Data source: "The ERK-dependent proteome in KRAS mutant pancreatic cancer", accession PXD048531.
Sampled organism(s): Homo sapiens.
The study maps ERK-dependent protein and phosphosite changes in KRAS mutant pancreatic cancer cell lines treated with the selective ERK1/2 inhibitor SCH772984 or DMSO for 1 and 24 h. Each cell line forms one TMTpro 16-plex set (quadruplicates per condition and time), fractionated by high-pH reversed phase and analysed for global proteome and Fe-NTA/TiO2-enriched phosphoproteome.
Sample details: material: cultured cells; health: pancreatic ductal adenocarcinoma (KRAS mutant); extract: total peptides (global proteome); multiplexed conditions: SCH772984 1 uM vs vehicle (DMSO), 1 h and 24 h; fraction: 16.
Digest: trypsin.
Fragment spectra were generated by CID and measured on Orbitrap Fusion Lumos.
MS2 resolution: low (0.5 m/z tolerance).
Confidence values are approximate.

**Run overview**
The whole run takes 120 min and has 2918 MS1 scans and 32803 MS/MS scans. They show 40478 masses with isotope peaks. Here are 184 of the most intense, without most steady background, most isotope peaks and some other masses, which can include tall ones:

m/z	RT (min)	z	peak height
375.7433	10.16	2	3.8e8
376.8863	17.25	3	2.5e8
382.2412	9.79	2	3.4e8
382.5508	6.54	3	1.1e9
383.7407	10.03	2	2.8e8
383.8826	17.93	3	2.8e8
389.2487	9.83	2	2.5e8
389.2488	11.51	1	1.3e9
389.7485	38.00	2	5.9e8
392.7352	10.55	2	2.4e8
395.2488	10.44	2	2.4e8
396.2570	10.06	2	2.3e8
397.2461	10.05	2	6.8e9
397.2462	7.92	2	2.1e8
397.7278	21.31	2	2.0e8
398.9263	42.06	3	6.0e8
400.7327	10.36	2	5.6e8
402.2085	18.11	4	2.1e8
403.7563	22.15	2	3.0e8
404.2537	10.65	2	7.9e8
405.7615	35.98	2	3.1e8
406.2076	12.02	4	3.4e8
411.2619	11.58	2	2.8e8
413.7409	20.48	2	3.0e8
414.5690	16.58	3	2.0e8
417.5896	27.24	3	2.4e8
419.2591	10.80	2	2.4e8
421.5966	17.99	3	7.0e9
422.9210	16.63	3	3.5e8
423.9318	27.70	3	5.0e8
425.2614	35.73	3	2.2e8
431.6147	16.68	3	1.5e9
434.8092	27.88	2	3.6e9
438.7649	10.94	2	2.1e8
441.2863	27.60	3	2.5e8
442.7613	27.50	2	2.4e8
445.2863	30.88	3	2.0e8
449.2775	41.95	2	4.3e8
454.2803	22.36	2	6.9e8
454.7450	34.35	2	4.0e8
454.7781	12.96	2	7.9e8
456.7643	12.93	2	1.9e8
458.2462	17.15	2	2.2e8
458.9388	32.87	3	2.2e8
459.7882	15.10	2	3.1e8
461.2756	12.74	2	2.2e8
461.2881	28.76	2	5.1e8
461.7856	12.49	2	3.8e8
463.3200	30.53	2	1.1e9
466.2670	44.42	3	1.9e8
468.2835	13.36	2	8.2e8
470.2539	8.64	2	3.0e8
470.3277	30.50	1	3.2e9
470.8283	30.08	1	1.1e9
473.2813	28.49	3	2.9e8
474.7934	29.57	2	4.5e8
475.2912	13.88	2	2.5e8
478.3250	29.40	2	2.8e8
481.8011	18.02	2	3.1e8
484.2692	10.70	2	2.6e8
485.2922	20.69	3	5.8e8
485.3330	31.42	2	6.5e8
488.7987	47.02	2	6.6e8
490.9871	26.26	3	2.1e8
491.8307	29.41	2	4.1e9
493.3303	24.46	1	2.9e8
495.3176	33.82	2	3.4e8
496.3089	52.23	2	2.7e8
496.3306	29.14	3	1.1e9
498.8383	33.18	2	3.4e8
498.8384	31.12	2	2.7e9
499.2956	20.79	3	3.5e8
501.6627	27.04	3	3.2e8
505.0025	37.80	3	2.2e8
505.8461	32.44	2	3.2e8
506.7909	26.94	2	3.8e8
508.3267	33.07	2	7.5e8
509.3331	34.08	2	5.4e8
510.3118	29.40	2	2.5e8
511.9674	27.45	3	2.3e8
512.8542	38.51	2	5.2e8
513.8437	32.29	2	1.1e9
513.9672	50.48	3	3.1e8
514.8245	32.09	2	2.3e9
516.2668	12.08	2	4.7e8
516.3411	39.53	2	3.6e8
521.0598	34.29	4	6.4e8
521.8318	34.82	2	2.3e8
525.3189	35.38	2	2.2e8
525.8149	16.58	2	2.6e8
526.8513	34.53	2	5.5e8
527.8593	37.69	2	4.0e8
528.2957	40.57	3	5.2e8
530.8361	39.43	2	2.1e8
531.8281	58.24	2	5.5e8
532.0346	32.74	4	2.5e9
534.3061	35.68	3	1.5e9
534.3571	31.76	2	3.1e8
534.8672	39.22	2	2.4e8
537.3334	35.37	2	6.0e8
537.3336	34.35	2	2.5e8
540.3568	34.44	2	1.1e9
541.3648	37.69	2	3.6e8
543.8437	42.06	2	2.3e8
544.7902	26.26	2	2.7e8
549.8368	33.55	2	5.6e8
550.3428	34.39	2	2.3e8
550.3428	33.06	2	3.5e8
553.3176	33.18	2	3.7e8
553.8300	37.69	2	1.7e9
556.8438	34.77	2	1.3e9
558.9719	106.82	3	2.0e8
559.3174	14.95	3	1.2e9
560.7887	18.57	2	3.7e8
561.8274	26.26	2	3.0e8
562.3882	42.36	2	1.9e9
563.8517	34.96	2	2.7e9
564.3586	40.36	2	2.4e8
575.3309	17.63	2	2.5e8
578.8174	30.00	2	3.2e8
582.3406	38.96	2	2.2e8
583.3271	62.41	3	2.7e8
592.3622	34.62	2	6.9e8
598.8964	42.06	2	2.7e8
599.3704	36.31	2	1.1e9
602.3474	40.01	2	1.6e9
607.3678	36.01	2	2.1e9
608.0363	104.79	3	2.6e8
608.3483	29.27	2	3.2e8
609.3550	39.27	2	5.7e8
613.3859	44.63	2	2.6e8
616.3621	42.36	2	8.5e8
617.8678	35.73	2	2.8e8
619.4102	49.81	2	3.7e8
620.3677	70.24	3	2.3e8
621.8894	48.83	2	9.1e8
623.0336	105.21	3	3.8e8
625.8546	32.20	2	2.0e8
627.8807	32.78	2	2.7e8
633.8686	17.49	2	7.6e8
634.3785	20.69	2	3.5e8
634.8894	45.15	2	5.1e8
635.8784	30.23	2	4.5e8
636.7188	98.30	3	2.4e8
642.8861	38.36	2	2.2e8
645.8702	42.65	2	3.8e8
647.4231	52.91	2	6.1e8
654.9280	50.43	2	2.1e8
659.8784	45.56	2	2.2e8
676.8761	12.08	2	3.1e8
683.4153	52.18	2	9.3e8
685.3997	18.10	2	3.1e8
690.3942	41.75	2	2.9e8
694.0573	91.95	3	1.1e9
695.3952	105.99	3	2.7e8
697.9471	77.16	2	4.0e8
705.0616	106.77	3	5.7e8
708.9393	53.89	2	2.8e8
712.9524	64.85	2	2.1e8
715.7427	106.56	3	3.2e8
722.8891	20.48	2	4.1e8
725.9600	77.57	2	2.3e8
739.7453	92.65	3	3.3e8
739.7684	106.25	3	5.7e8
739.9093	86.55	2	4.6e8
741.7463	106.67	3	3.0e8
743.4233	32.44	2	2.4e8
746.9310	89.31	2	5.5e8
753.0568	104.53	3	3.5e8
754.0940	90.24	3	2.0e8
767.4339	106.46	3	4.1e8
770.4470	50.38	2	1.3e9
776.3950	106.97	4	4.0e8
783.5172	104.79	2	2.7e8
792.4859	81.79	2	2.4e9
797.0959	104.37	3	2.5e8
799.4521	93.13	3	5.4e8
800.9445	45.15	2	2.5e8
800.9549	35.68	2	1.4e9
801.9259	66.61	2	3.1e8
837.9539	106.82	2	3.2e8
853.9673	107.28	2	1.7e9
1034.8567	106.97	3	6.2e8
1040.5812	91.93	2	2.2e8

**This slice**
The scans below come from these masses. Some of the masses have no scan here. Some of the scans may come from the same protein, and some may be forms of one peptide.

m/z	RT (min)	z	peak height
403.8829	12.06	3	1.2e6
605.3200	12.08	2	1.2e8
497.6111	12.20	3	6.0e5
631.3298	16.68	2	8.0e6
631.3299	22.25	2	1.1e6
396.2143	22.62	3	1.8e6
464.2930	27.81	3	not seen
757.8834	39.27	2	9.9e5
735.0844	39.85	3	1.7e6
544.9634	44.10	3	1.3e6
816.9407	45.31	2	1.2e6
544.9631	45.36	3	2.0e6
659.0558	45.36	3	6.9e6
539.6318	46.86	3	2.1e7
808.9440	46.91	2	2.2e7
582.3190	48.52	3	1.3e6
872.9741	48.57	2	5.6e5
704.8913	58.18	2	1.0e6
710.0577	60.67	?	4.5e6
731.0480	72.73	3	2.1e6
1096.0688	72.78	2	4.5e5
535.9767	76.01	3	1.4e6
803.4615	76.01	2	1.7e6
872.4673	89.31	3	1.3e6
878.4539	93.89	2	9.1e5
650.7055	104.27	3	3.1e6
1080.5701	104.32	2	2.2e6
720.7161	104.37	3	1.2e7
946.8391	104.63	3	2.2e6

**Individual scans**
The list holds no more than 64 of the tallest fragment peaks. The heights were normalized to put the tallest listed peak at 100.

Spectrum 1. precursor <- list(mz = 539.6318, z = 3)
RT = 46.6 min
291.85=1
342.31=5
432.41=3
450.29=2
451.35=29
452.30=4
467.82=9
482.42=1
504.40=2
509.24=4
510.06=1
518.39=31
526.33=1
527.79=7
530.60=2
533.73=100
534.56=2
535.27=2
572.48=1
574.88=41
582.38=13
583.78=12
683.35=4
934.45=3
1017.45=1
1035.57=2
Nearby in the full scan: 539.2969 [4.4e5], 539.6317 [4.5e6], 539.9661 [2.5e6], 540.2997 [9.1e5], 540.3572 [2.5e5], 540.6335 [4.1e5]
Match: [+304.2071]-EGISDGATMK[+304.2071]
Reliability: 90%
Runners-up: none
From: RAC-beta serine/threonine-protein kinase (AKT2, P31751)
Interpreted peaks: 451.35: y1 +K[+304.2071]; 582.38: y2 +M; 683.35: y3 +T; 342.31: y3^2+; 432.41: b6^2+; 934.45: b7 +A; 467.82: b7^2+; 1035.57: b8 +T; 518.39: b8^2+; 583.78: b9^2+ +M; 509.24: b8-18^2+; 574.88: b9-18^2+; 533.73: precursor-18^3+; 452.30: y1 iso1

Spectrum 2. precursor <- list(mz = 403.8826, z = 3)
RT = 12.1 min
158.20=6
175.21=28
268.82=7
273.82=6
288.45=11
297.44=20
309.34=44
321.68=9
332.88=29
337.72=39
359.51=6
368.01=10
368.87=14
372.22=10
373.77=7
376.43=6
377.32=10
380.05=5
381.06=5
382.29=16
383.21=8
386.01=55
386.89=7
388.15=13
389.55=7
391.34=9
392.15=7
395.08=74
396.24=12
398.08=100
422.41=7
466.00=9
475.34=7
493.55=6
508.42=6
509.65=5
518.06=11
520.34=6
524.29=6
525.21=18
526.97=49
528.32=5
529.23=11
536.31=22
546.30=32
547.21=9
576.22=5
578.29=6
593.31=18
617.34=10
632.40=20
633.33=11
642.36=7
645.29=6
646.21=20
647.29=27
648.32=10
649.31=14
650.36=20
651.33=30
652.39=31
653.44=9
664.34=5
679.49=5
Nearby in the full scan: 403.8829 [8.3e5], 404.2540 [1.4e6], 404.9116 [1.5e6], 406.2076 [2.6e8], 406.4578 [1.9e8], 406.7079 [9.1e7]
Match: [+304.2071]-AVAAGNSC[+57.0215]R
Reliability: 99%
Runners-up: none
From: Talin-1 (TLN1, Q9Y490) (or a close relative)
Interpreted peaks: 175.21: y1 +R; 422.41: y3 +SC[+57.0215]; 536.31: y4 +N; 268.82: y4^2+; 593.31: y5 +G; 297.44: y5^2+; 664.34: y6 +A; 332.88: y6^2+; 376.43: b1 +[+304.2071]-A; 475.34: b2 +V; 546.30: b3 +A; 617.34: b4 +A; 309.34: b4^2+; 337.72: b5^2+ +G; 395.08: b6^2+ +N; 386.01: b6-18^2+; 398.08: precursor-18^3+; 547.21: b3 iso1

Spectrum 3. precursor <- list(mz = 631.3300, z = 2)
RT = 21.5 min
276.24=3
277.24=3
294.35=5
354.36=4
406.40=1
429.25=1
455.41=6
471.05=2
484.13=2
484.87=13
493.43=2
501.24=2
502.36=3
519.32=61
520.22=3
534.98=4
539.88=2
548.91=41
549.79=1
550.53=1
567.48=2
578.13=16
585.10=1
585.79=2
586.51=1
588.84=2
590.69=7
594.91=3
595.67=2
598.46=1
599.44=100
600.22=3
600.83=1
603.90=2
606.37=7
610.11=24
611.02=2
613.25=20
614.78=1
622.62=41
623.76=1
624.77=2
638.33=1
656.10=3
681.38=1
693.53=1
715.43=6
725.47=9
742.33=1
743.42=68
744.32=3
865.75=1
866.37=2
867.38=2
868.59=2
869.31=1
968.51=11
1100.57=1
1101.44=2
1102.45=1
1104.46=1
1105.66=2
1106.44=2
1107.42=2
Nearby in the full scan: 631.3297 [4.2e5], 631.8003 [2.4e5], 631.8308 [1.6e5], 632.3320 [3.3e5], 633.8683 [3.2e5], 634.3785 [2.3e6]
Match: [+304.2071]-TLSHPQQM[+15.9949]
Reliability: 98%
Runners-up: none
From: Talin-1 (TLN1, Q9Y490)
Interpreted peaks: 294.35: y2 +QM[+15.9949]; 656.10: y5 +HPQ; 606.37: b3 +[+304.2071]-TLS; 968.51: b6 +HPQ; 484.87: b6^2+; 548.91: b7^2+ +Q; 276.24: y2-18; 725.47: b4-18; 578.13: a3; 715.43: a4; 519.32: y4 or b2; 743.42: y6 or b4; 622.62: precursor-18^2+

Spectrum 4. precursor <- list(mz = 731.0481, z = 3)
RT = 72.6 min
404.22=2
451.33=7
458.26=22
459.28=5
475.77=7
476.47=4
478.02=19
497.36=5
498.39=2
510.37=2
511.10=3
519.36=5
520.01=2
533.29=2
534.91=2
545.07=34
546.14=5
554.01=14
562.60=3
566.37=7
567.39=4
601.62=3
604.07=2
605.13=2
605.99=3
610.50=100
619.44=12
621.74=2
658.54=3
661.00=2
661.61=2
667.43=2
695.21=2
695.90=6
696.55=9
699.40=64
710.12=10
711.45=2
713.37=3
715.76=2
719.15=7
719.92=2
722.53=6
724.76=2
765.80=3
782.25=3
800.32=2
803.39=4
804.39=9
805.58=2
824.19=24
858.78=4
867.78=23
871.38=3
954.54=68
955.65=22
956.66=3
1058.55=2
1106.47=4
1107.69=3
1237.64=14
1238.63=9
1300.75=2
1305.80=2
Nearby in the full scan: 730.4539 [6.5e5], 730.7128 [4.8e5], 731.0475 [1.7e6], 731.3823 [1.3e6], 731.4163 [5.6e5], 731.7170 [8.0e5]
Match: [+304.2071]-ASNPEFSSIPAQISPEGR
Reliability: 90%
Runners-up: none
From: Talin-1 (TLN1, Q9Y490)
Interpreted peaks: 458.26: y4; 545.07: y5 +S; 658.54: y6 +I; 954.54: y9 +PAQ; 478.02: y9^2+; 803.39: b5; 1237.64: b9; 619.44: b9^2+; 824.19: b13^2+; 867.78: b14^2+ +S; 1106.47: b8-18; 610.50: b9-18^2+; 459.28: y4 iso1; 546.14: y5 iso1; 955.65: y9 iso1; 1238.63: b9 iso1

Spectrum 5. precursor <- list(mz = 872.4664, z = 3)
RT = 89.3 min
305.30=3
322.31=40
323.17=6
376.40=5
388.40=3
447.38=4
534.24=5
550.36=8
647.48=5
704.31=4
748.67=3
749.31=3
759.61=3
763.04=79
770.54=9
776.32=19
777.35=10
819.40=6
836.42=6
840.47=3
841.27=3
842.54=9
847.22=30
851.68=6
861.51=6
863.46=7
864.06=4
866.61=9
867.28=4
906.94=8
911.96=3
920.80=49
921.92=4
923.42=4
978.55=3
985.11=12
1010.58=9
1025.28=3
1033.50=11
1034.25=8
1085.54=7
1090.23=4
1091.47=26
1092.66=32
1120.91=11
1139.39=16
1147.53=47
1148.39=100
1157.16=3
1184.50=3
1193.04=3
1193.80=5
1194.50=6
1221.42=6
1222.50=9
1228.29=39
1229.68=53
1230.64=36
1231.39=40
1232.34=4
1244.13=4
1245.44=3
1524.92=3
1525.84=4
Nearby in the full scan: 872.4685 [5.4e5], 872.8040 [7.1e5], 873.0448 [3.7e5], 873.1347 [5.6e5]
Match: [+304.2071]-AASLGC[+57.0215]NNK[+304.2071]PAFPELDFR
Reliability: 99%
Runners-up: none
From: Nucleotidyltransferase MB21D2 (MB21D2, Q8IYB1)
Interpreted peaks: 322.31: y2 +FR; 550.36: y4 +LD; 776.32: y6 +PE; 923.42: y7 +F; 1091.47: y9 +PA; 819.40: y11^2+ +NK[+304.2071]; 985.11: y14^2+ +GC[+57.0215]N; 1120.91: y17^2+ +ASL; 376.40: b1 +[+304.2071]-A; 447.38: b2 +A; 534.24: b3 +S; 647.48: b4 +L; 704.31: b5 +G; 978.55: b7 +C[+57.0215]N; 1092.66: b8 +N; 1524.92: b9 +K[+304.2071]; 847.22: b11^2+ +PA; 920.80: b12^2+ +F; 1033.50: b14^2+ +PE; 1090.23: b15^2+ +L; 1147.53: b16^2+ +D; 1221.42: b17^2+ +F; 866.61: precursor-18^3+; 777.35: y6 iso1; 1525.84: b9 iso1

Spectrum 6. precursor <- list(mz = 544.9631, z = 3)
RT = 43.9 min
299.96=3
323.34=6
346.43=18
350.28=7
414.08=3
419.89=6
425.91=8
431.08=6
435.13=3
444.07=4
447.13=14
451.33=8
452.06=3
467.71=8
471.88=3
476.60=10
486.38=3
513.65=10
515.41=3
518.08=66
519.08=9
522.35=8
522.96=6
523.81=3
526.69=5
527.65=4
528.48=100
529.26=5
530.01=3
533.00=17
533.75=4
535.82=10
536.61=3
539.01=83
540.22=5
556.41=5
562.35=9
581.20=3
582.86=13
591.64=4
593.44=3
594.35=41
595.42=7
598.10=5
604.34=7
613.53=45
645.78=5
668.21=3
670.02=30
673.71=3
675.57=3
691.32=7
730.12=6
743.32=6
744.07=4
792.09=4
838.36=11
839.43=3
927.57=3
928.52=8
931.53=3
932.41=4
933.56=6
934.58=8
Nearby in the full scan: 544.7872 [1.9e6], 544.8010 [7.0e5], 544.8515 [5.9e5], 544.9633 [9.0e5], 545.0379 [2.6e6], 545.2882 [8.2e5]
Against scan 1, the neutral mass is about 15.99 Da heavier. Recurring here: scan 1's b7, b8^2+ and y1.
Match: [+304.2071]-EGISDGATM[+15.9949]K[+304.2071]
Reliability: 95%
Runners-up: none
From: RAC-beta serine/threonine-protein kinase (AKT2, P31751)
Interpreted peaks: 451.33: y1 +K[+304.2071]; 604.34: b3 +[+304.2071]-EGI; 691.32: b4 +S; 346.43: b4^2+; 934.58: b7 +DGA; 518.08: b8^2+ +T; 582.86: b9-18^2+; 539.01: precursor-18^3+

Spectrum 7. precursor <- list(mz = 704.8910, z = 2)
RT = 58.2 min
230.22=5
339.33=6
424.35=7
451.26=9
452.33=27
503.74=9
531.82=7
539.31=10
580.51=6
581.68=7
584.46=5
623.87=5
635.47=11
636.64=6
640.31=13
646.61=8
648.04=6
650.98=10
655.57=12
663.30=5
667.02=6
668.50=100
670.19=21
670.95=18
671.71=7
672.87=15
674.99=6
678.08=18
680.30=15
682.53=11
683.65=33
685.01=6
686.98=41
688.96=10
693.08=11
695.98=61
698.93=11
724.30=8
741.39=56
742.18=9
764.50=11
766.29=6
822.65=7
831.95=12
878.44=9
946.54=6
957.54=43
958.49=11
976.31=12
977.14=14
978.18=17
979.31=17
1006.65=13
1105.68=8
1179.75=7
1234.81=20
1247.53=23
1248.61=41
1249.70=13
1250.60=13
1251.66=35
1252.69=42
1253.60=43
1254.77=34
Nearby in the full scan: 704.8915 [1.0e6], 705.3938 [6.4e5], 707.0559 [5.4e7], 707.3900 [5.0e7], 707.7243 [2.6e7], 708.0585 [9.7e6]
Match: [+304.2071]-FSEPLQVER
Reliability: 99%
Runners-up: none
From: Sterile alpha motif domain-containing protein 9 (SAMD9, Q5K651)
Interpreted peaks: 741.39: y6; 957.54: y8 +SE; 452.33: b1 +[+304.2071]-F; 539.31: b2 +S; 668.50: b3 +E; 878.44: b5 +PL; 1006.65: b6 +Q; 1105.68: b7 +V; 1234.81: b8 +E; 424.35: a1; 640.31: a3; 695.98: precursor-18^2+; 958.49: y8 iso1

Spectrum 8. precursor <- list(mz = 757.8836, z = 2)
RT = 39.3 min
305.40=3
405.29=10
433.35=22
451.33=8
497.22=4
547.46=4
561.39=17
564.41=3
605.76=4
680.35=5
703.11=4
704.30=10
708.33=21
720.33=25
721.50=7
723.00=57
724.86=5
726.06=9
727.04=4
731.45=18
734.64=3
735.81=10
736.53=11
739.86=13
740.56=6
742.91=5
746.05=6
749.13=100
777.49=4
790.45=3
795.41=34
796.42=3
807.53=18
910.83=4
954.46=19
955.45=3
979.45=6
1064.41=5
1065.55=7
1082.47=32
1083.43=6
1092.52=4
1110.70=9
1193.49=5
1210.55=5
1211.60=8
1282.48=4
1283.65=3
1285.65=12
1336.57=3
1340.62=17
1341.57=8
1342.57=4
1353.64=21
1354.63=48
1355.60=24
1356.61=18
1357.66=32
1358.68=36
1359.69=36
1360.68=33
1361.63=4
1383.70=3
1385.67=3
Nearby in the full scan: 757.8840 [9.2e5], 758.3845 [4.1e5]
Match: [+304.2071]-QQFSPSMTER
Reliability: 99%
Runners-up: none
From: E3 ubiquitin-protein ligase DTX3L (DTX3L, Q8TDB6)
Interpreted peaks: 720.33: y6; 807.53: y7 +S; 954.46: y8 +F; 1082.47: y9 +Q; 433.35: b1 +[+304.2071]-Q; 561.39: b2 +Q; 708.33: b3 +F; 795.41: b4 +S; 979.45: b6 +PS; 1110.70: b7 +M; 1211.60: b8 +T; 1340.62: b9 +E; 1064.41: y9-18; 1065.55: y9-17; 777.49: b4-18; 1092.52: b7-18; 680.35: a3; 405.29: a1 or y3; 749.13: precursor-18^2+; 721.50: y6 iso1; 796.42: b4 iso1; 955.45: y8 iso1; 1083.43: y9 iso1; 1341.57: b9 iso1

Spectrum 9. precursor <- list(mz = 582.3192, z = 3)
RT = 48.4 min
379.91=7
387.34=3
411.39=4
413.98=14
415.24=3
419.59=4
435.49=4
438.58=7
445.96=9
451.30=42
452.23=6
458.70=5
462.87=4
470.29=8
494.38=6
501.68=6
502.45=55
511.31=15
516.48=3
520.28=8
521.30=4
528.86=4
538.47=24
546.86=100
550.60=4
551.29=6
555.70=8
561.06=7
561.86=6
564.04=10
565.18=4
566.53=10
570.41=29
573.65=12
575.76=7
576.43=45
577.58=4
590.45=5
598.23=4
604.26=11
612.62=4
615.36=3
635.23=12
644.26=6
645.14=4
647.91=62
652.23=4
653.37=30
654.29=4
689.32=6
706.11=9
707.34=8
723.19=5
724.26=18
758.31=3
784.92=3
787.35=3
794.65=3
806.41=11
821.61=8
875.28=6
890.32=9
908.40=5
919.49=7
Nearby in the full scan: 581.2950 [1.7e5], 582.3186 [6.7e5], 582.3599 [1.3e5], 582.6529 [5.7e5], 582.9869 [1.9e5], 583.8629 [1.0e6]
Match: [+304.2071]-QEC[+57.0215]VSLADSK[+304.2071]
Reliability: 99%
Runners-up: none
From: E3 ubiquitin-protein ligase DTX3L (DTX3L, Q8TDB6)
Interpreted peaks: 451.30: y1 +K[+304.2071]; 538.47: y2 +S; 653.37: y3 +D; 724.26: y4 +A; 462.87: y6^2+ +SL; 821.61: b4; 908.40: b5 +S; 511.31: b6^2+ +L; 546.86: b7^2+ +A; 604.26: b8^2+ +D; 647.91: b9^2+ +S; 520.28: y2-18; 445.96: b5-18^2+; 502.45: b6-18^2+; 576.43: precursor-18^3+; 452.23: y1 iso1; 654.29: y3 iso1

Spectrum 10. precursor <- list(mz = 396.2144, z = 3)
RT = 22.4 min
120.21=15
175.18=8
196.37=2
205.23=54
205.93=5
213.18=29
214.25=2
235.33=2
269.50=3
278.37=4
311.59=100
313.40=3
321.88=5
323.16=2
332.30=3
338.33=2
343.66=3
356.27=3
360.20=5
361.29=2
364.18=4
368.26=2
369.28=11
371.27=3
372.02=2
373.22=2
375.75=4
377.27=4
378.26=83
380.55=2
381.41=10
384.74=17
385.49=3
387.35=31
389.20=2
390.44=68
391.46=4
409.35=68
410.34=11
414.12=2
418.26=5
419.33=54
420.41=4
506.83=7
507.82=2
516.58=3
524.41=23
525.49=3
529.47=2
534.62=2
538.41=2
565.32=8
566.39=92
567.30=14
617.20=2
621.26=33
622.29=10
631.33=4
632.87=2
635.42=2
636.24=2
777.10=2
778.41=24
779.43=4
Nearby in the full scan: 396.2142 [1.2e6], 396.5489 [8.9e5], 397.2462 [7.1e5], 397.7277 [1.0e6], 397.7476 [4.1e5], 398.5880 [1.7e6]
Match: [+304.2071]-NFPDPHR
Reliability: 95%
Runners-up: none
From: Tudor domain-containing protein 7 (TDRD7, Q8NHU6)
Interpreted peaks: 175.18: y1 +R; 409.35: y3 +PH; 205.23: y3^2+; 524.41: y4 +D; 621.26: y5 +P; 311.59: y5^2+; 384.74: y6^2+ +F; 419.33: b1 +[+304.2071]-N; 566.39: b2 +F; 778.41: b4 +PD; 506.83: b6^2+ +PH; 538.41: a2; 635.42: a3; 390.44: precursor-18^3+; 120.21: F immonium; 410.34: y3 iso1; 420.41: b1 iso1; 525.49: y4 iso1; 567.30: b2 iso1; 622.29: y5 iso1; 779.43: b4 iso1

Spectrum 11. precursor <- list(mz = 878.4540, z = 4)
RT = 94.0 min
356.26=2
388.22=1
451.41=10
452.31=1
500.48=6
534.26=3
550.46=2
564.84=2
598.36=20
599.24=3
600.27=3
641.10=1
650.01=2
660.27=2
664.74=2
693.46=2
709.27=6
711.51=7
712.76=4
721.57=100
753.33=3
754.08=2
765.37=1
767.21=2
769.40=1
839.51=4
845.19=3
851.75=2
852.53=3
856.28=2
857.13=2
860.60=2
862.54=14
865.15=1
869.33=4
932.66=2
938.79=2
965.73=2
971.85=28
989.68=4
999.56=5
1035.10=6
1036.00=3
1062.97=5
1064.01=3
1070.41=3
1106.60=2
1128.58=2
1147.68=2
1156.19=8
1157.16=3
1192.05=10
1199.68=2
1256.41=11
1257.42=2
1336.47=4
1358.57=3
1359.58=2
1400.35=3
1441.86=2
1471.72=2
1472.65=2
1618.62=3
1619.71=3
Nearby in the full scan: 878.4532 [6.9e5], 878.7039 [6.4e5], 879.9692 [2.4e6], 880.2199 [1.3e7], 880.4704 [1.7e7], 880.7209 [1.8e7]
Match: [+304.2071]-ERPEAPDQTLPPLN[+0.9840]NFSVAEC[+57.0215]QLM[+15.9949]K[+304.2071] picked at isotope +1
Reliability: 65%
Runners-up: [+304.2071]-ERPEAPDQTLPPLNN[+0.9840]FSVAEC[+57.0215]QLM[+15.9949]K[+304.2071] picked at isotope +1 (25%)
From: RAC-beta serine/threonine-protein kinase (AKT2, P31751)
Interpreted peaks under the best match: 451.41: y1 +K[+304.2071]; 598.36: y2 +M[+15.9949]; 711.51: y3 +L; 839.51: y4 +Q; 999.56: y5 +C[+57.0215]; 500.48: y5^2+; 1128.58: y6 +E; 1199.68: y7 +A; 1035.10: y15^2+; 550.46: b7^2+; 721.57: b10^2+ +QTL; 989.68: b15^2+; 1062.97: b16^2+ +F; 1106.60: b17^2+ +S; 1156.19: b18^2+ +V; 1192.05: b19^2+ +A; 1256.41: b20^2+ +E; 1336.47: b21^2+ +C[+57.0215]; 1400.35: b22^2+ +Q; 452.31: y1 iso1; 599.24: y2 iso1

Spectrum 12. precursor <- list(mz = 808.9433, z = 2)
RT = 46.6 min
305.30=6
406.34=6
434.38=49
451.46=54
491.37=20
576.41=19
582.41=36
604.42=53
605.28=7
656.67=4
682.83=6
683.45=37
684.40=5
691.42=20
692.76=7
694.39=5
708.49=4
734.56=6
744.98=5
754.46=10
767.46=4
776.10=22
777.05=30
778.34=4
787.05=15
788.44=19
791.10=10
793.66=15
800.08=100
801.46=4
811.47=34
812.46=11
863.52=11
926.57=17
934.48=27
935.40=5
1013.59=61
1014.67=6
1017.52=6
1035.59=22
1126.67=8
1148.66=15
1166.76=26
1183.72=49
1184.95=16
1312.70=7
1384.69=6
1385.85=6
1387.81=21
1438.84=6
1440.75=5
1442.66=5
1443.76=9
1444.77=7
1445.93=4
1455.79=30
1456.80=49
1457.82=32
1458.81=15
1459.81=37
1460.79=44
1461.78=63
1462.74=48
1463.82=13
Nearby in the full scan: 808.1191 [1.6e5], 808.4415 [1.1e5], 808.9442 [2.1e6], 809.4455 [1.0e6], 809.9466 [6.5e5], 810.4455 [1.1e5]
Same neutral mass as scan 1, in a different charge state and at about the same time. Recurring here: that scan's b7, b8, y1, y2 and y3.
Match: [+304.2071]-EGISDGATMK[+304.2071]
Reliability: 99%
Runners-up: none
From: RAC-beta serine/threonine-protein kinase (AKT2, P31751)
Interpreted peaks: 451.46: y1 +K[+304.2071]; 582.41: y2 +M; 683.45: y3 +T; 754.46: y4 +A; 811.47: y5 +G; 926.57: y6 +D; 1013.59: y7 +S; 1126.67: y8 +I; 1183.72: y9 +G; 434.38: b1 +[+304.2071]-E; 491.37: b2 +G; 604.42: b3 +I; 691.42: b4 +S; 863.52: b6 +DG; 934.48: b7 +A; 1035.59: b8 +T; 788.44: b5-18; 1017.52: b8-18; 1148.66: b9-18; 576.41: a3; 1166.76: b9 or y9-17; 800.08: precursor-18^2+; 605.28: b3 iso1; 684.40: y3 iso1; 812.46: y5 iso1; 935.40: b7 iso1; 1014.67: y7 iso1

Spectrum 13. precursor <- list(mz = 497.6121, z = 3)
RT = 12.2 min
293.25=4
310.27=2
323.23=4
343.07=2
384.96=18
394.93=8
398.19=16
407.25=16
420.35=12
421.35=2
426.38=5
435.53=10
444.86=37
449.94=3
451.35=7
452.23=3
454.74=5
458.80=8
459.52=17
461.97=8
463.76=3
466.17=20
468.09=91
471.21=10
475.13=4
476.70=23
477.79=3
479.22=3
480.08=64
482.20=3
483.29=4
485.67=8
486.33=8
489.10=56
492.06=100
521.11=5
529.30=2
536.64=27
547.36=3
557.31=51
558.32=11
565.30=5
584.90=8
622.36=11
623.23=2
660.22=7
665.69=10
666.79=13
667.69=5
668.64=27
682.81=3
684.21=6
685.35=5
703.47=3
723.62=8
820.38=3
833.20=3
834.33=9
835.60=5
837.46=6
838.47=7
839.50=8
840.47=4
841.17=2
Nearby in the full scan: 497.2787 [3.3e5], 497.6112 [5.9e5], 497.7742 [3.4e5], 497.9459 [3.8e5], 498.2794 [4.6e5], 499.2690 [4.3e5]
Match: [+304.2071]-DHPNTGNK[+304.2071]
Reliability: 99%
Runners-up: none
From: Zinc finger protein 292 (ZNF292, O60281)
Interpreted peaks: 451.35: y1 +K[+304.2071]; 565.30: y2 +N; 622.36: y3 +G; 723.62: y4 +T; 837.46: y5 +N; 468.09: y6^2+ +P; 536.64: y7^2+ +H; 420.35: b1 +[+304.2071]-D; 557.31: b2 +H; 384.96: b4^2+ +PN; 435.53: b5^2+ +T; 492.06: precursor-18^3+; 421.35: b1 iso1; 452.23: y1 iso1; 558.32: b2 iso1; 623.23: y3 iso1

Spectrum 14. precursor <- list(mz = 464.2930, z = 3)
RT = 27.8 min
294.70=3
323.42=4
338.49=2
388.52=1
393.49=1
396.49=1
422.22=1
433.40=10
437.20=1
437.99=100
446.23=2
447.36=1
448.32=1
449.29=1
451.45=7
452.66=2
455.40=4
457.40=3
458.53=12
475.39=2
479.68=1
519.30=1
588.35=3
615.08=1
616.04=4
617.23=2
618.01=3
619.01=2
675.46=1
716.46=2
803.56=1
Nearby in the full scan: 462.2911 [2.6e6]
Match: [+304.2071]-AVLQSHK[+304.2071]
Reliability: 99%
Runners-up: none
From: Tudor domain-containing protein 7 (TDRD7, Q8NHU6)
Interpreted peaks: 451.45: y1 +K[+304.2071]; 338.49: y3^2+ +SH; 433.40: y1-18; 457.40: b2-18; 458.53: precursor-18^3+

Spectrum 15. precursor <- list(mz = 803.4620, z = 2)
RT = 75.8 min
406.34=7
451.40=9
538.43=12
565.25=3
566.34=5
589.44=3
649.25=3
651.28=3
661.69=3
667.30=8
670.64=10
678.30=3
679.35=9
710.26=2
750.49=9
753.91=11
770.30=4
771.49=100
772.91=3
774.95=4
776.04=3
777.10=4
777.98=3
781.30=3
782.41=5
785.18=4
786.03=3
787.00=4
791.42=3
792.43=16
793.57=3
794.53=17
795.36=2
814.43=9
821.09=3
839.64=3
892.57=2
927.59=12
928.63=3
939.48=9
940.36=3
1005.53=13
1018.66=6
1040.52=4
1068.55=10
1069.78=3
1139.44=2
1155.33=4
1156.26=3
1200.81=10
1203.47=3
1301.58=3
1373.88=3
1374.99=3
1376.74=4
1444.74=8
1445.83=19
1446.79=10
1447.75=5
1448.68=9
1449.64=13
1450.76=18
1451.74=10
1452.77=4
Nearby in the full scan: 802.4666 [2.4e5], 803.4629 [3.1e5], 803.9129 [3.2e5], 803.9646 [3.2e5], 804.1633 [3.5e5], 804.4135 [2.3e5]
Match: [+304.2071]-TC[+57.0215]ILFESK[+304.2071]
Reliability: 99%
Runners-up: none
From: E3 ubiquitin-protein ligase DTX3L (DTX3L, Q8TDB6)
Interpreted peaks: 451.40: y1 +K[+304.2071]; 538.43: y2 +S; 667.30: y3 +E; 814.43: y4 +F; 927.59: y5 +L; 1200.81: y7 +C[+57.0215]I; 406.34: b1 +[+304.2071]-T; 566.34: b2 +C[+57.0215]; 679.35: b3 +I; 792.43: b4 +L; 939.48: b5 +F; 1068.55: b6 +E; 651.28: a3; 794.53: precursor-18^2+; 793.57: b4 iso1; 928.63: y5 iso1; 940.36: b5 iso1

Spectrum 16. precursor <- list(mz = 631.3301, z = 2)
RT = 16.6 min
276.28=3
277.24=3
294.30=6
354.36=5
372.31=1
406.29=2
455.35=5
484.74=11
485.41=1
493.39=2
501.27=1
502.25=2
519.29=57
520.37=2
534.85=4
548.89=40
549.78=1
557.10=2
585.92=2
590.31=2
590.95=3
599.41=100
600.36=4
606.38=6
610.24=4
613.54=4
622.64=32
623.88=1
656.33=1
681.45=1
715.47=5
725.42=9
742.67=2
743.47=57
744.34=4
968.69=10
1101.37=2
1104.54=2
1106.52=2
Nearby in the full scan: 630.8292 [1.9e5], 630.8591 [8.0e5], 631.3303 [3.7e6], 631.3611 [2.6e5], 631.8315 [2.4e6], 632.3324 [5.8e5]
The same precursor as scan 3, but 5 min earlier. Recurring here: scan 3's b3, b6, b6^2+, b7^2+ and y2.
Match: [+304.2071]-TLSHPQQM[+15.9949]
Reliability: 99%
Runners-up: none
From: Talin-1 (TLN1, Q9Y490)
Interpreted peaks: 294.30: y2 +QM[+15.9949]; 519.29: y4 +PQ; 406.29: b1 +[+304.2071]-T; 606.38: b3 +LS; 968.69: b6 +HPQ; 484.74: b6^2+; 548.89: b7^2+ +Q; 276.28: y2-18; 277.24: y2-17; 502.25: y4-17; 715.47: a4; 725.42: b4-18 or y6-18; 743.47: y6 or b4; 622.64: precursor-18^2+; 520.37: y4 iso1

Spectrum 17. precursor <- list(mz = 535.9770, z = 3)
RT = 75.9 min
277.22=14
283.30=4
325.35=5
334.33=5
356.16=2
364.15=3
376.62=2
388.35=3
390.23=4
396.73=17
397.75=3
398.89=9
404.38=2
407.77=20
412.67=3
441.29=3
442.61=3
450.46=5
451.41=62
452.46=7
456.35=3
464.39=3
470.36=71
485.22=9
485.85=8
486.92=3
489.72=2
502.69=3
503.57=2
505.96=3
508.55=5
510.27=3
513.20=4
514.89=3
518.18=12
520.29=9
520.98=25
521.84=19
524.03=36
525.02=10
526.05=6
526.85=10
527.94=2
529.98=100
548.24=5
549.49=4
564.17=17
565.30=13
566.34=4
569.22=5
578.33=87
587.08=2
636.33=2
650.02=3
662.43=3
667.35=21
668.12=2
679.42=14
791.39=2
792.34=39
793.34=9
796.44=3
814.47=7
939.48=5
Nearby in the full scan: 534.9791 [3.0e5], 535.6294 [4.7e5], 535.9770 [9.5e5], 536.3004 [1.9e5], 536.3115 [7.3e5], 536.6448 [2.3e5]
Same neutral mass as scan 15, in a different charge state and at about the same time. Shared peaks include that scan's b3, b4, b5, y1, y3 and y4.
Match: [+304.2071]-TC[+57.0215]ILFESK[+304.2071]
Reliability: 99%
Runners-up: none
From: E3 ubiquitin-protein ligase DTX3L (DTX3L, Q8TDB6)
Interpreted peaks: 451.41: y1 +K[+304.2071]; 667.35: y3 +ES; 814.47: y4 +F; 407.77: y4^2+; 464.39: y5^2+ +L; 520.98: y6^2+ +I; 679.42: b3 +[+304.2071]-TC[+57.0215]I; 792.34: b4 +L; 396.73: b4^2+; 939.48: b5 +F; 470.36: b5^2+; 578.33: b7^2+ +ES; 520.29: y2-18; 398.89: y4-18^2+; 529.98: precursor-18^3+; 452.46: y1 iso1; 793.34: b4 iso1

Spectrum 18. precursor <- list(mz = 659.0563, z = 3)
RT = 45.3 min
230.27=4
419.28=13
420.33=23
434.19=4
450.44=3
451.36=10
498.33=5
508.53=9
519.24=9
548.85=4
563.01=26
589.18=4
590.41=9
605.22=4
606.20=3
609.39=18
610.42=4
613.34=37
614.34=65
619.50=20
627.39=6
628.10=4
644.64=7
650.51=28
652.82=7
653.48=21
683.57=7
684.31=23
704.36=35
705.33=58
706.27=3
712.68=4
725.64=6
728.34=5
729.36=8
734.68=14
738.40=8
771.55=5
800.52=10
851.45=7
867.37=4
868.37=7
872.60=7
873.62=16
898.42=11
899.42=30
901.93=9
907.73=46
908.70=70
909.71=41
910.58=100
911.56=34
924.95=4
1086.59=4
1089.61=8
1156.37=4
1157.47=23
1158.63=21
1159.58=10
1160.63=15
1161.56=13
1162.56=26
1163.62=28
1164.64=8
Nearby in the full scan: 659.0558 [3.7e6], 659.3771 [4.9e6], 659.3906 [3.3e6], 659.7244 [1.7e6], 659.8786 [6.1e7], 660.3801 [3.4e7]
Match: [+304.2071]-EK[+304.2071]EELETGK[+304.2071]
Reliability: 90%
Runners-up: none
From: Eukaryotic translation initiation factor 5B (EIF5B, O60841)
Interpreted peaks: 451.36: y1 +K[+304.2071]; 508.53: y2 +G; 609.39: y3 +T; 738.40: y4 +E; 851.45: y5 +L; 771.55: y8^2+ +K[+304.2071]EE; 498.33: b3^2+ +[+304.2071]-EK[+304.2071]E; 563.01: b4^2+ +E; 619.50: b5^2+ +L; 684.31: b6^2+ +E; 734.68: b7^2+ +T; 610.42: y3 iso1

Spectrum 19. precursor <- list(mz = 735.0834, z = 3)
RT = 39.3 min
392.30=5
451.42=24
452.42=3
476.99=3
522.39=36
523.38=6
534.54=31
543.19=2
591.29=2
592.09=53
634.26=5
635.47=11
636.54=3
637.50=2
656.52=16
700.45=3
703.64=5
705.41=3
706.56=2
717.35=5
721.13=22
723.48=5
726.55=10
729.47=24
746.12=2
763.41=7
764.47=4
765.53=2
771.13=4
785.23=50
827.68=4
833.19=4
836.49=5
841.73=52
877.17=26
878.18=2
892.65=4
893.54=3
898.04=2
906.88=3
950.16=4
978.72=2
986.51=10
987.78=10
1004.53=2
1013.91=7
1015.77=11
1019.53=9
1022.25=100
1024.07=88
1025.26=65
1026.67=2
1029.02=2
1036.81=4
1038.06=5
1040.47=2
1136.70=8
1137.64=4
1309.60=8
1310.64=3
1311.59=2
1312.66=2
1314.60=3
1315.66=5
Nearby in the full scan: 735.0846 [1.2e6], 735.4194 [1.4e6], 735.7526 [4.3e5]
Match: [+304.2071]-SQK[+304.2071]DDEEQIAK[+304.2071]
Reliability: 99%
Runners-up: none
From: ESF1 homolog (ESF1, Q9H501)
Interpreted peaks: 451.42: y1 +K[+304.2071]; 522.39: y2 +A; 635.47: y3 +I; 763.41: y4 +Q; 892.65: y5 +E; 1136.70: y7 +DE; 392.30: b1 +[+304.2071]-S; 476.99: b3^2+ +QK[+304.2071]; 534.54: b4^2+ +D; 592.09: b5^2+ +D; 656.52: b6^2+ +E; 721.13: b7^2+ +E; 785.23: b8^2+ +Q; 841.73: b9^2+ +I; 877.17: b10^2+ +A; 729.47: precursor-18^3+; 452.42: y1 iso1; 523.38: y2 iso1; 636.54: y3 iso1; 764.47: y4 iso1; 893.54: y5 iso1; 1137.64: y7 iso1

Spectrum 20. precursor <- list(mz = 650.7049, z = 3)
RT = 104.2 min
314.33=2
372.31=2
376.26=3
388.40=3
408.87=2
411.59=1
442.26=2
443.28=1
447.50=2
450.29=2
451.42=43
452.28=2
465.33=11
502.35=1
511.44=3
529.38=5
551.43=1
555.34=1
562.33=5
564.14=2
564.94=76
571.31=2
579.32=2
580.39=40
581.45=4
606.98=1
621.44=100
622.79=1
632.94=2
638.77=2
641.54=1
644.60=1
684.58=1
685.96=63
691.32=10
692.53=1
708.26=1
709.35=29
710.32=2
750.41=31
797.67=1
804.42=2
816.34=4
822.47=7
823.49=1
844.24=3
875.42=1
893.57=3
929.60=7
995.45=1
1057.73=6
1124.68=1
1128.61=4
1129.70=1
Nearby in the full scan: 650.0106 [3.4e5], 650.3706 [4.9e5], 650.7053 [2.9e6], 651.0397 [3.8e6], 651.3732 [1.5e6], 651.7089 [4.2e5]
Match: [+304.2071]-APEDVIQALEEK[+304.2071]
Reliability: 99%
Runners-up: none
From: RNA N(6)-adenosine-methyltransferase METTL16 (METTL16, Q86W50)
Interpreted peaks: 451.42: y1 +K[+304.2071]; 580.39: y2 +E; 709.35: y3 +E; 822.47: y4 +L; 893.57: y5 +A; 511.44: y6^2+ +Q; 376.26: b1 +[+304.2071]-A; 816.34: b5; 929.60: b6 +I; 465.33: b6^2+; 1057.73: b7 +Q; 529.38: b7^2+; 1128.61: b8 +A; 564.94: b8^2+; 621.44: b9^2+ +L; 685.96: b10^2+ +E; 750.41: b11^2+ +E; 562.33: y2-18; 691.32: y3-18; 804.42: y4-18; 452.28: y1 iso1; 581.45: y2 iso1; 710.32: y3 iso1; 823.49: y4 iso1; 1129.70: b8 iso1

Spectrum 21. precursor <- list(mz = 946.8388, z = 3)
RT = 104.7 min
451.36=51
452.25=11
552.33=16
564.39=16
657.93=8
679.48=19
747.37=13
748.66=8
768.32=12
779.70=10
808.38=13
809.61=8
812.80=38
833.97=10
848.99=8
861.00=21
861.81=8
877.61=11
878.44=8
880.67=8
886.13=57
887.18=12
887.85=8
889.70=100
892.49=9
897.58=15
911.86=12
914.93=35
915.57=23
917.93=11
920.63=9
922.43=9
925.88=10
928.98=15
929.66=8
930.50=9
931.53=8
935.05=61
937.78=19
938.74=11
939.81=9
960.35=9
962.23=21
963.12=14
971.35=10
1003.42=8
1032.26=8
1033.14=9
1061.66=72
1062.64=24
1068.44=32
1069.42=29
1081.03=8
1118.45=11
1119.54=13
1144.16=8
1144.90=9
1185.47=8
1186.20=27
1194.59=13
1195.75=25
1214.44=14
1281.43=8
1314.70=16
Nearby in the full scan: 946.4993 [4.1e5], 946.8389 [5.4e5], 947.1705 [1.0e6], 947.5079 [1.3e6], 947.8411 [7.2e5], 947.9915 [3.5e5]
Match: [+304.2071]-LESLSQVGPVNENVMEEDLK[+304.2071]
Reliability: 99%
Runners-up: none
From: Zinc finger protein 638 (ZNF638, Q14966)
Interpreted peaks: 451.36: y1 +K[+304.2071]; 564.39: y2 +L; 679.48: y3 +D; 808.38: y4 +E; 1068.44: y6 +ME; 1281.43: y8 +NV; 812.80: y11^2+ +VNE; 861.00: y12^2+ +P; 889.70: y13^2+ +G; 1003.42: y15^2+ +QV; 747.37: b4; 1061.66: b7 +SQV; 1118.45: b8 +G; 1314.70: b10 +PV; 657.93: b10^2+; 779.70: b12^2+ +NE; 886.13: b14^2+ +NV; 1081.03: b17^2+ +MEE; 1194.59: b19^2+ +DL; 1185.47: b19-18^2+; 452.25: y1 iso1; 1062.64: b7 iso1

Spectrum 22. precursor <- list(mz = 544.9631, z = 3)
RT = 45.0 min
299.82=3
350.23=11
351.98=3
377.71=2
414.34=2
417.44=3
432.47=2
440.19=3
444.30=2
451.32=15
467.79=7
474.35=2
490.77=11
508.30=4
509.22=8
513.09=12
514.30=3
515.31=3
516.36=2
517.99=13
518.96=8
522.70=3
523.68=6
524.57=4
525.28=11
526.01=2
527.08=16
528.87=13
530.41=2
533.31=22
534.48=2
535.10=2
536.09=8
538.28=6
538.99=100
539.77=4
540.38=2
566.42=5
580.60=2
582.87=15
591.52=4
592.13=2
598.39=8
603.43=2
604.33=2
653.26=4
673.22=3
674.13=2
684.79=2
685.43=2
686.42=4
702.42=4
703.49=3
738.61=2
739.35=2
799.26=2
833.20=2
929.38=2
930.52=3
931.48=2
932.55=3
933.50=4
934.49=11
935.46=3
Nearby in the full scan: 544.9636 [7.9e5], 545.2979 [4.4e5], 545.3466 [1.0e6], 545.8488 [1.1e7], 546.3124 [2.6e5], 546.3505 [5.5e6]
Against scan 1, the neutral mass is about 15.99 Da heavier. Shared peaks include that scan's b7 and y1. Moved by the same mass, divided by the ion's charge: scan 1's y2 to 598.39, y3^2+ to 350.23.
Match: [+304.2071]-EGISDGATM[+15.9949]K[+304.2071]
Reliability: 98%
Runners-up: none
From: RAC-beta serine/threonine-protein kinase (AKT2, P31751)
Interpreted peaks: 451.32: y1 +K[+304.2071]; 598.39: y2 +M[+15.9949]; 350.23: y3^2+ +T; 515.31: y7^2+; 934.49: b7; 509.22: b8-18^2+; 582.87: b9-18^2+; 538.99: precursor-18^3+; 935.46: b7 iso1

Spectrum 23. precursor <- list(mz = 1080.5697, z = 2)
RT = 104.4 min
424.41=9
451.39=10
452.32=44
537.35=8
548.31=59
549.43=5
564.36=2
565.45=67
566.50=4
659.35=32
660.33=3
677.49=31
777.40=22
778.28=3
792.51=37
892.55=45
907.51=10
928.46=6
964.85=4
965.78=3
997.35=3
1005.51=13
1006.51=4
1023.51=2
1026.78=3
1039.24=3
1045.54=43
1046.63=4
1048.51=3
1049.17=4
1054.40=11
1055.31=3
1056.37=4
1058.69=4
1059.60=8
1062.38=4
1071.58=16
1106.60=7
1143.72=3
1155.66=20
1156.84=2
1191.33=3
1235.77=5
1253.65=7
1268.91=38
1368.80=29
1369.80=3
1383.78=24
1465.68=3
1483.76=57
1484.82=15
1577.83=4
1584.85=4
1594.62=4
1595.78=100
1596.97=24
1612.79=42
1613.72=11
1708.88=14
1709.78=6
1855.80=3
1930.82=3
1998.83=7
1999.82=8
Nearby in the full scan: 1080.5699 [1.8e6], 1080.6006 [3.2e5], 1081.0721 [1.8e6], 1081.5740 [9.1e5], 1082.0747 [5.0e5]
Match: [+304.2071]-FIPDDITFDDEPK[+304.2071]
Reliability: 99%
Runners-up: none
From: ESF1 homolog (ESF1, Q9H501)
Interpreted peaks: 451.39: y1 +K[+304.2071]; 548.31: y2 +P; 677.49: y3 +E; 792.51: y4 +D; 907.51: y5 +D; 1054.40: y6 +F; 1155.66: y7 +T; 1268.91: y8 +I; 1383.78: y9 +D; 1595.78: y11 +PD; 1708.88: y12 +I; 452.32: b1 +[+304.2071]-F; 565.45: b2 +I; 777.40: b4 +PD; 892.55: b5 +D; 1005.51: b6 +I; 1106.60: b7 +T; 1253.65: b8 +F; 1368.80: b9 +D; 1483.76: b10 +D; 1612.79: b11 +E; 1577.83: y11-18; 1235.77: b8-18; 1465.68: b10-18; 424.41: a1; 537.35: a2; 1584.85: a11; 1071.58: precursor-18^2+; 549.43: y2 iso1; 566.50: b2 iso1; 778.28: b4 iso1; 1006.51: b6 iso1; 1055.31: y6 iso1; 1156.84: y7 iso1; 1369.80: b9 iso1; 1484.82: b10 iso1; 1596.97: y11 iso1; 1613.72: b11 iso1

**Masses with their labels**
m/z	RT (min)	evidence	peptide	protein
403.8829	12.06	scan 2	[+304.2071]-AVAAGNSC[+57.0215]R	TLN1 (or a close relative)
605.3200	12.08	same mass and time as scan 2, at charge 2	[+304.2071]-AVAAGNSC[+57.0215]R	TLN1 (or a close relative)
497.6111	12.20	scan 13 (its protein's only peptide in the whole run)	[+304.2071]-DHPNTGNK[+304.2071]	ZNF292 (rests on one peptide)
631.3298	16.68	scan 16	[+304.2071]-TLSHPQQM[+15.9949]	TLN1
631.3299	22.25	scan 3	[+304.2071]-TLSHPQQM[+15.9949]	TLN1
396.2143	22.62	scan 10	[+304.2071]-NFPDPHR	TDRD7
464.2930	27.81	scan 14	[+304.2071]-AVLQSHK[+304.2071]	TDRD7
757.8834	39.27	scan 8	[+304.2071]-QQFSPSMTER	DTX3L
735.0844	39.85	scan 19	[+304.2071]-SQK[+304.2071]DDEEQIAK[+304.2071]	ESF1
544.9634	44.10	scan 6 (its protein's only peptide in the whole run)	[+304.2071]-EGISDGATM[+15.9949]K[+304.2071]	AKT2 (rests on one peptide)
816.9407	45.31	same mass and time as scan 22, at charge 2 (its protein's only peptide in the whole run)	[+304.2071]-EGISDGATM[+15.9949]K[+304.2071]	AKT2 (rests on one peptide)
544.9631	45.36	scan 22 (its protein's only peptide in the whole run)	[+304.2071]-EGISDGATM[+15.9949]K[+304.2071]	AKT2 (rests on one peptide)
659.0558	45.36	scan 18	[+304.2071]-EK[+304.2071]EELETGK[+304.2071]	EIF5B
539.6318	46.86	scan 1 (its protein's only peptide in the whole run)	[+304.2071]-EGISDGATMK[+304.2071]	AKT2 (rests on one peptide)
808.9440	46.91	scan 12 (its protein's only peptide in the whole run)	[+304.2071]-EGISDGATMK[+304.2071]	AKT2 (rests on one peptide)
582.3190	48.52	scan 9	[+304.2071]-QEC[+57.0215]VSLADSK[+304.2071]	DTX3L
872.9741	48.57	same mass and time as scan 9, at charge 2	[+304.2071]-QEC[+57.0215]VSLADSK[+304.2071]	DTX3L
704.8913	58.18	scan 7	[+304.2071]-FSEPLQVER	SAMD9
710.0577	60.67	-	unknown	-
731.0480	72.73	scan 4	[+304.2071]-ASNPEFSSIPAQISPEGR	TLN1
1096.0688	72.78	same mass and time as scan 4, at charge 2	[+304.2071]-ASNPEFSSIPAQISPEGR	TLN1
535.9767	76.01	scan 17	[+304.2071]-TC[+57.0215]ILFESK[+304.2071]	DTX3L
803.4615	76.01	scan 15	[+304.2071]-TC[+57.0215]ILFESK[+304.2071]	DTX3L
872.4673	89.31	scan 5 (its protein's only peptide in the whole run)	[+304.2071]-AASLGC[+57.0215]NNK[+304.2071]PAFPELDFR	MB21D2 (rests on one peptide)
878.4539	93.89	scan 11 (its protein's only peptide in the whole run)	[+304.2071]-ERPEAPDQTLPPLN[+0.9840]NFSVAEC[+57.0215]QLM[+15.9949]K[+304.2071] picked at isotope +1 (uncertain)	AKT2 (rests on one peptide)
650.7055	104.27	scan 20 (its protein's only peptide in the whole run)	[+304.2071]-APEDVIQALEEK[+304.2071]	METTL16 (rests on one peptide)
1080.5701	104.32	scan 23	[+304.2071]-FIPDDITFDDEPK[+304.2071]	ESF1
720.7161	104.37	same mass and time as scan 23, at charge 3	[+304.2071]-FIPDDITFDDEPK[+304.2071]	ESF1
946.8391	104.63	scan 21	[+304.2071]-LESLSQVGPVNENVMEEDLK[+304.2071]	ZNF638

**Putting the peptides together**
- Scans 1, 6, 11, 12 and 22: 2 peptides of RAC-beta serine/threonine-protein kinase (AKT2, P31751). These scans cover residues 40-64 and 299-308 of its 481 residues.
- Scans 2, 3, 4 and 16: 3 peptides of Talin-1 (TLN1, Q9Y490). These scans cover residues 1576-1593, 1752-1759 and 2189-2197 of its 2541 residues. 1 of the peptides could also come from a close relative.
- Scans 8, 9, 15 and 17: 3 peptides of E3 ubiquitin-protein ligase DTX3L (DTX3L, Q8TDB6). These scans cover residues 199-208, 307-316 and 416-423 of its 740 residues.
- Scans 10 and 14: 2 peptides of Tudor domain-containing protein 7 (TDRD7, Q8NHU6). These scans cover residues 13-19 and 824-830 of its 1098 residues.
- Scans 19 and 23: 2 peptides of ESF1 homolog (ESF1, Q9H501). These scans cover residues 469-481 and 571-581 of its 851 residues.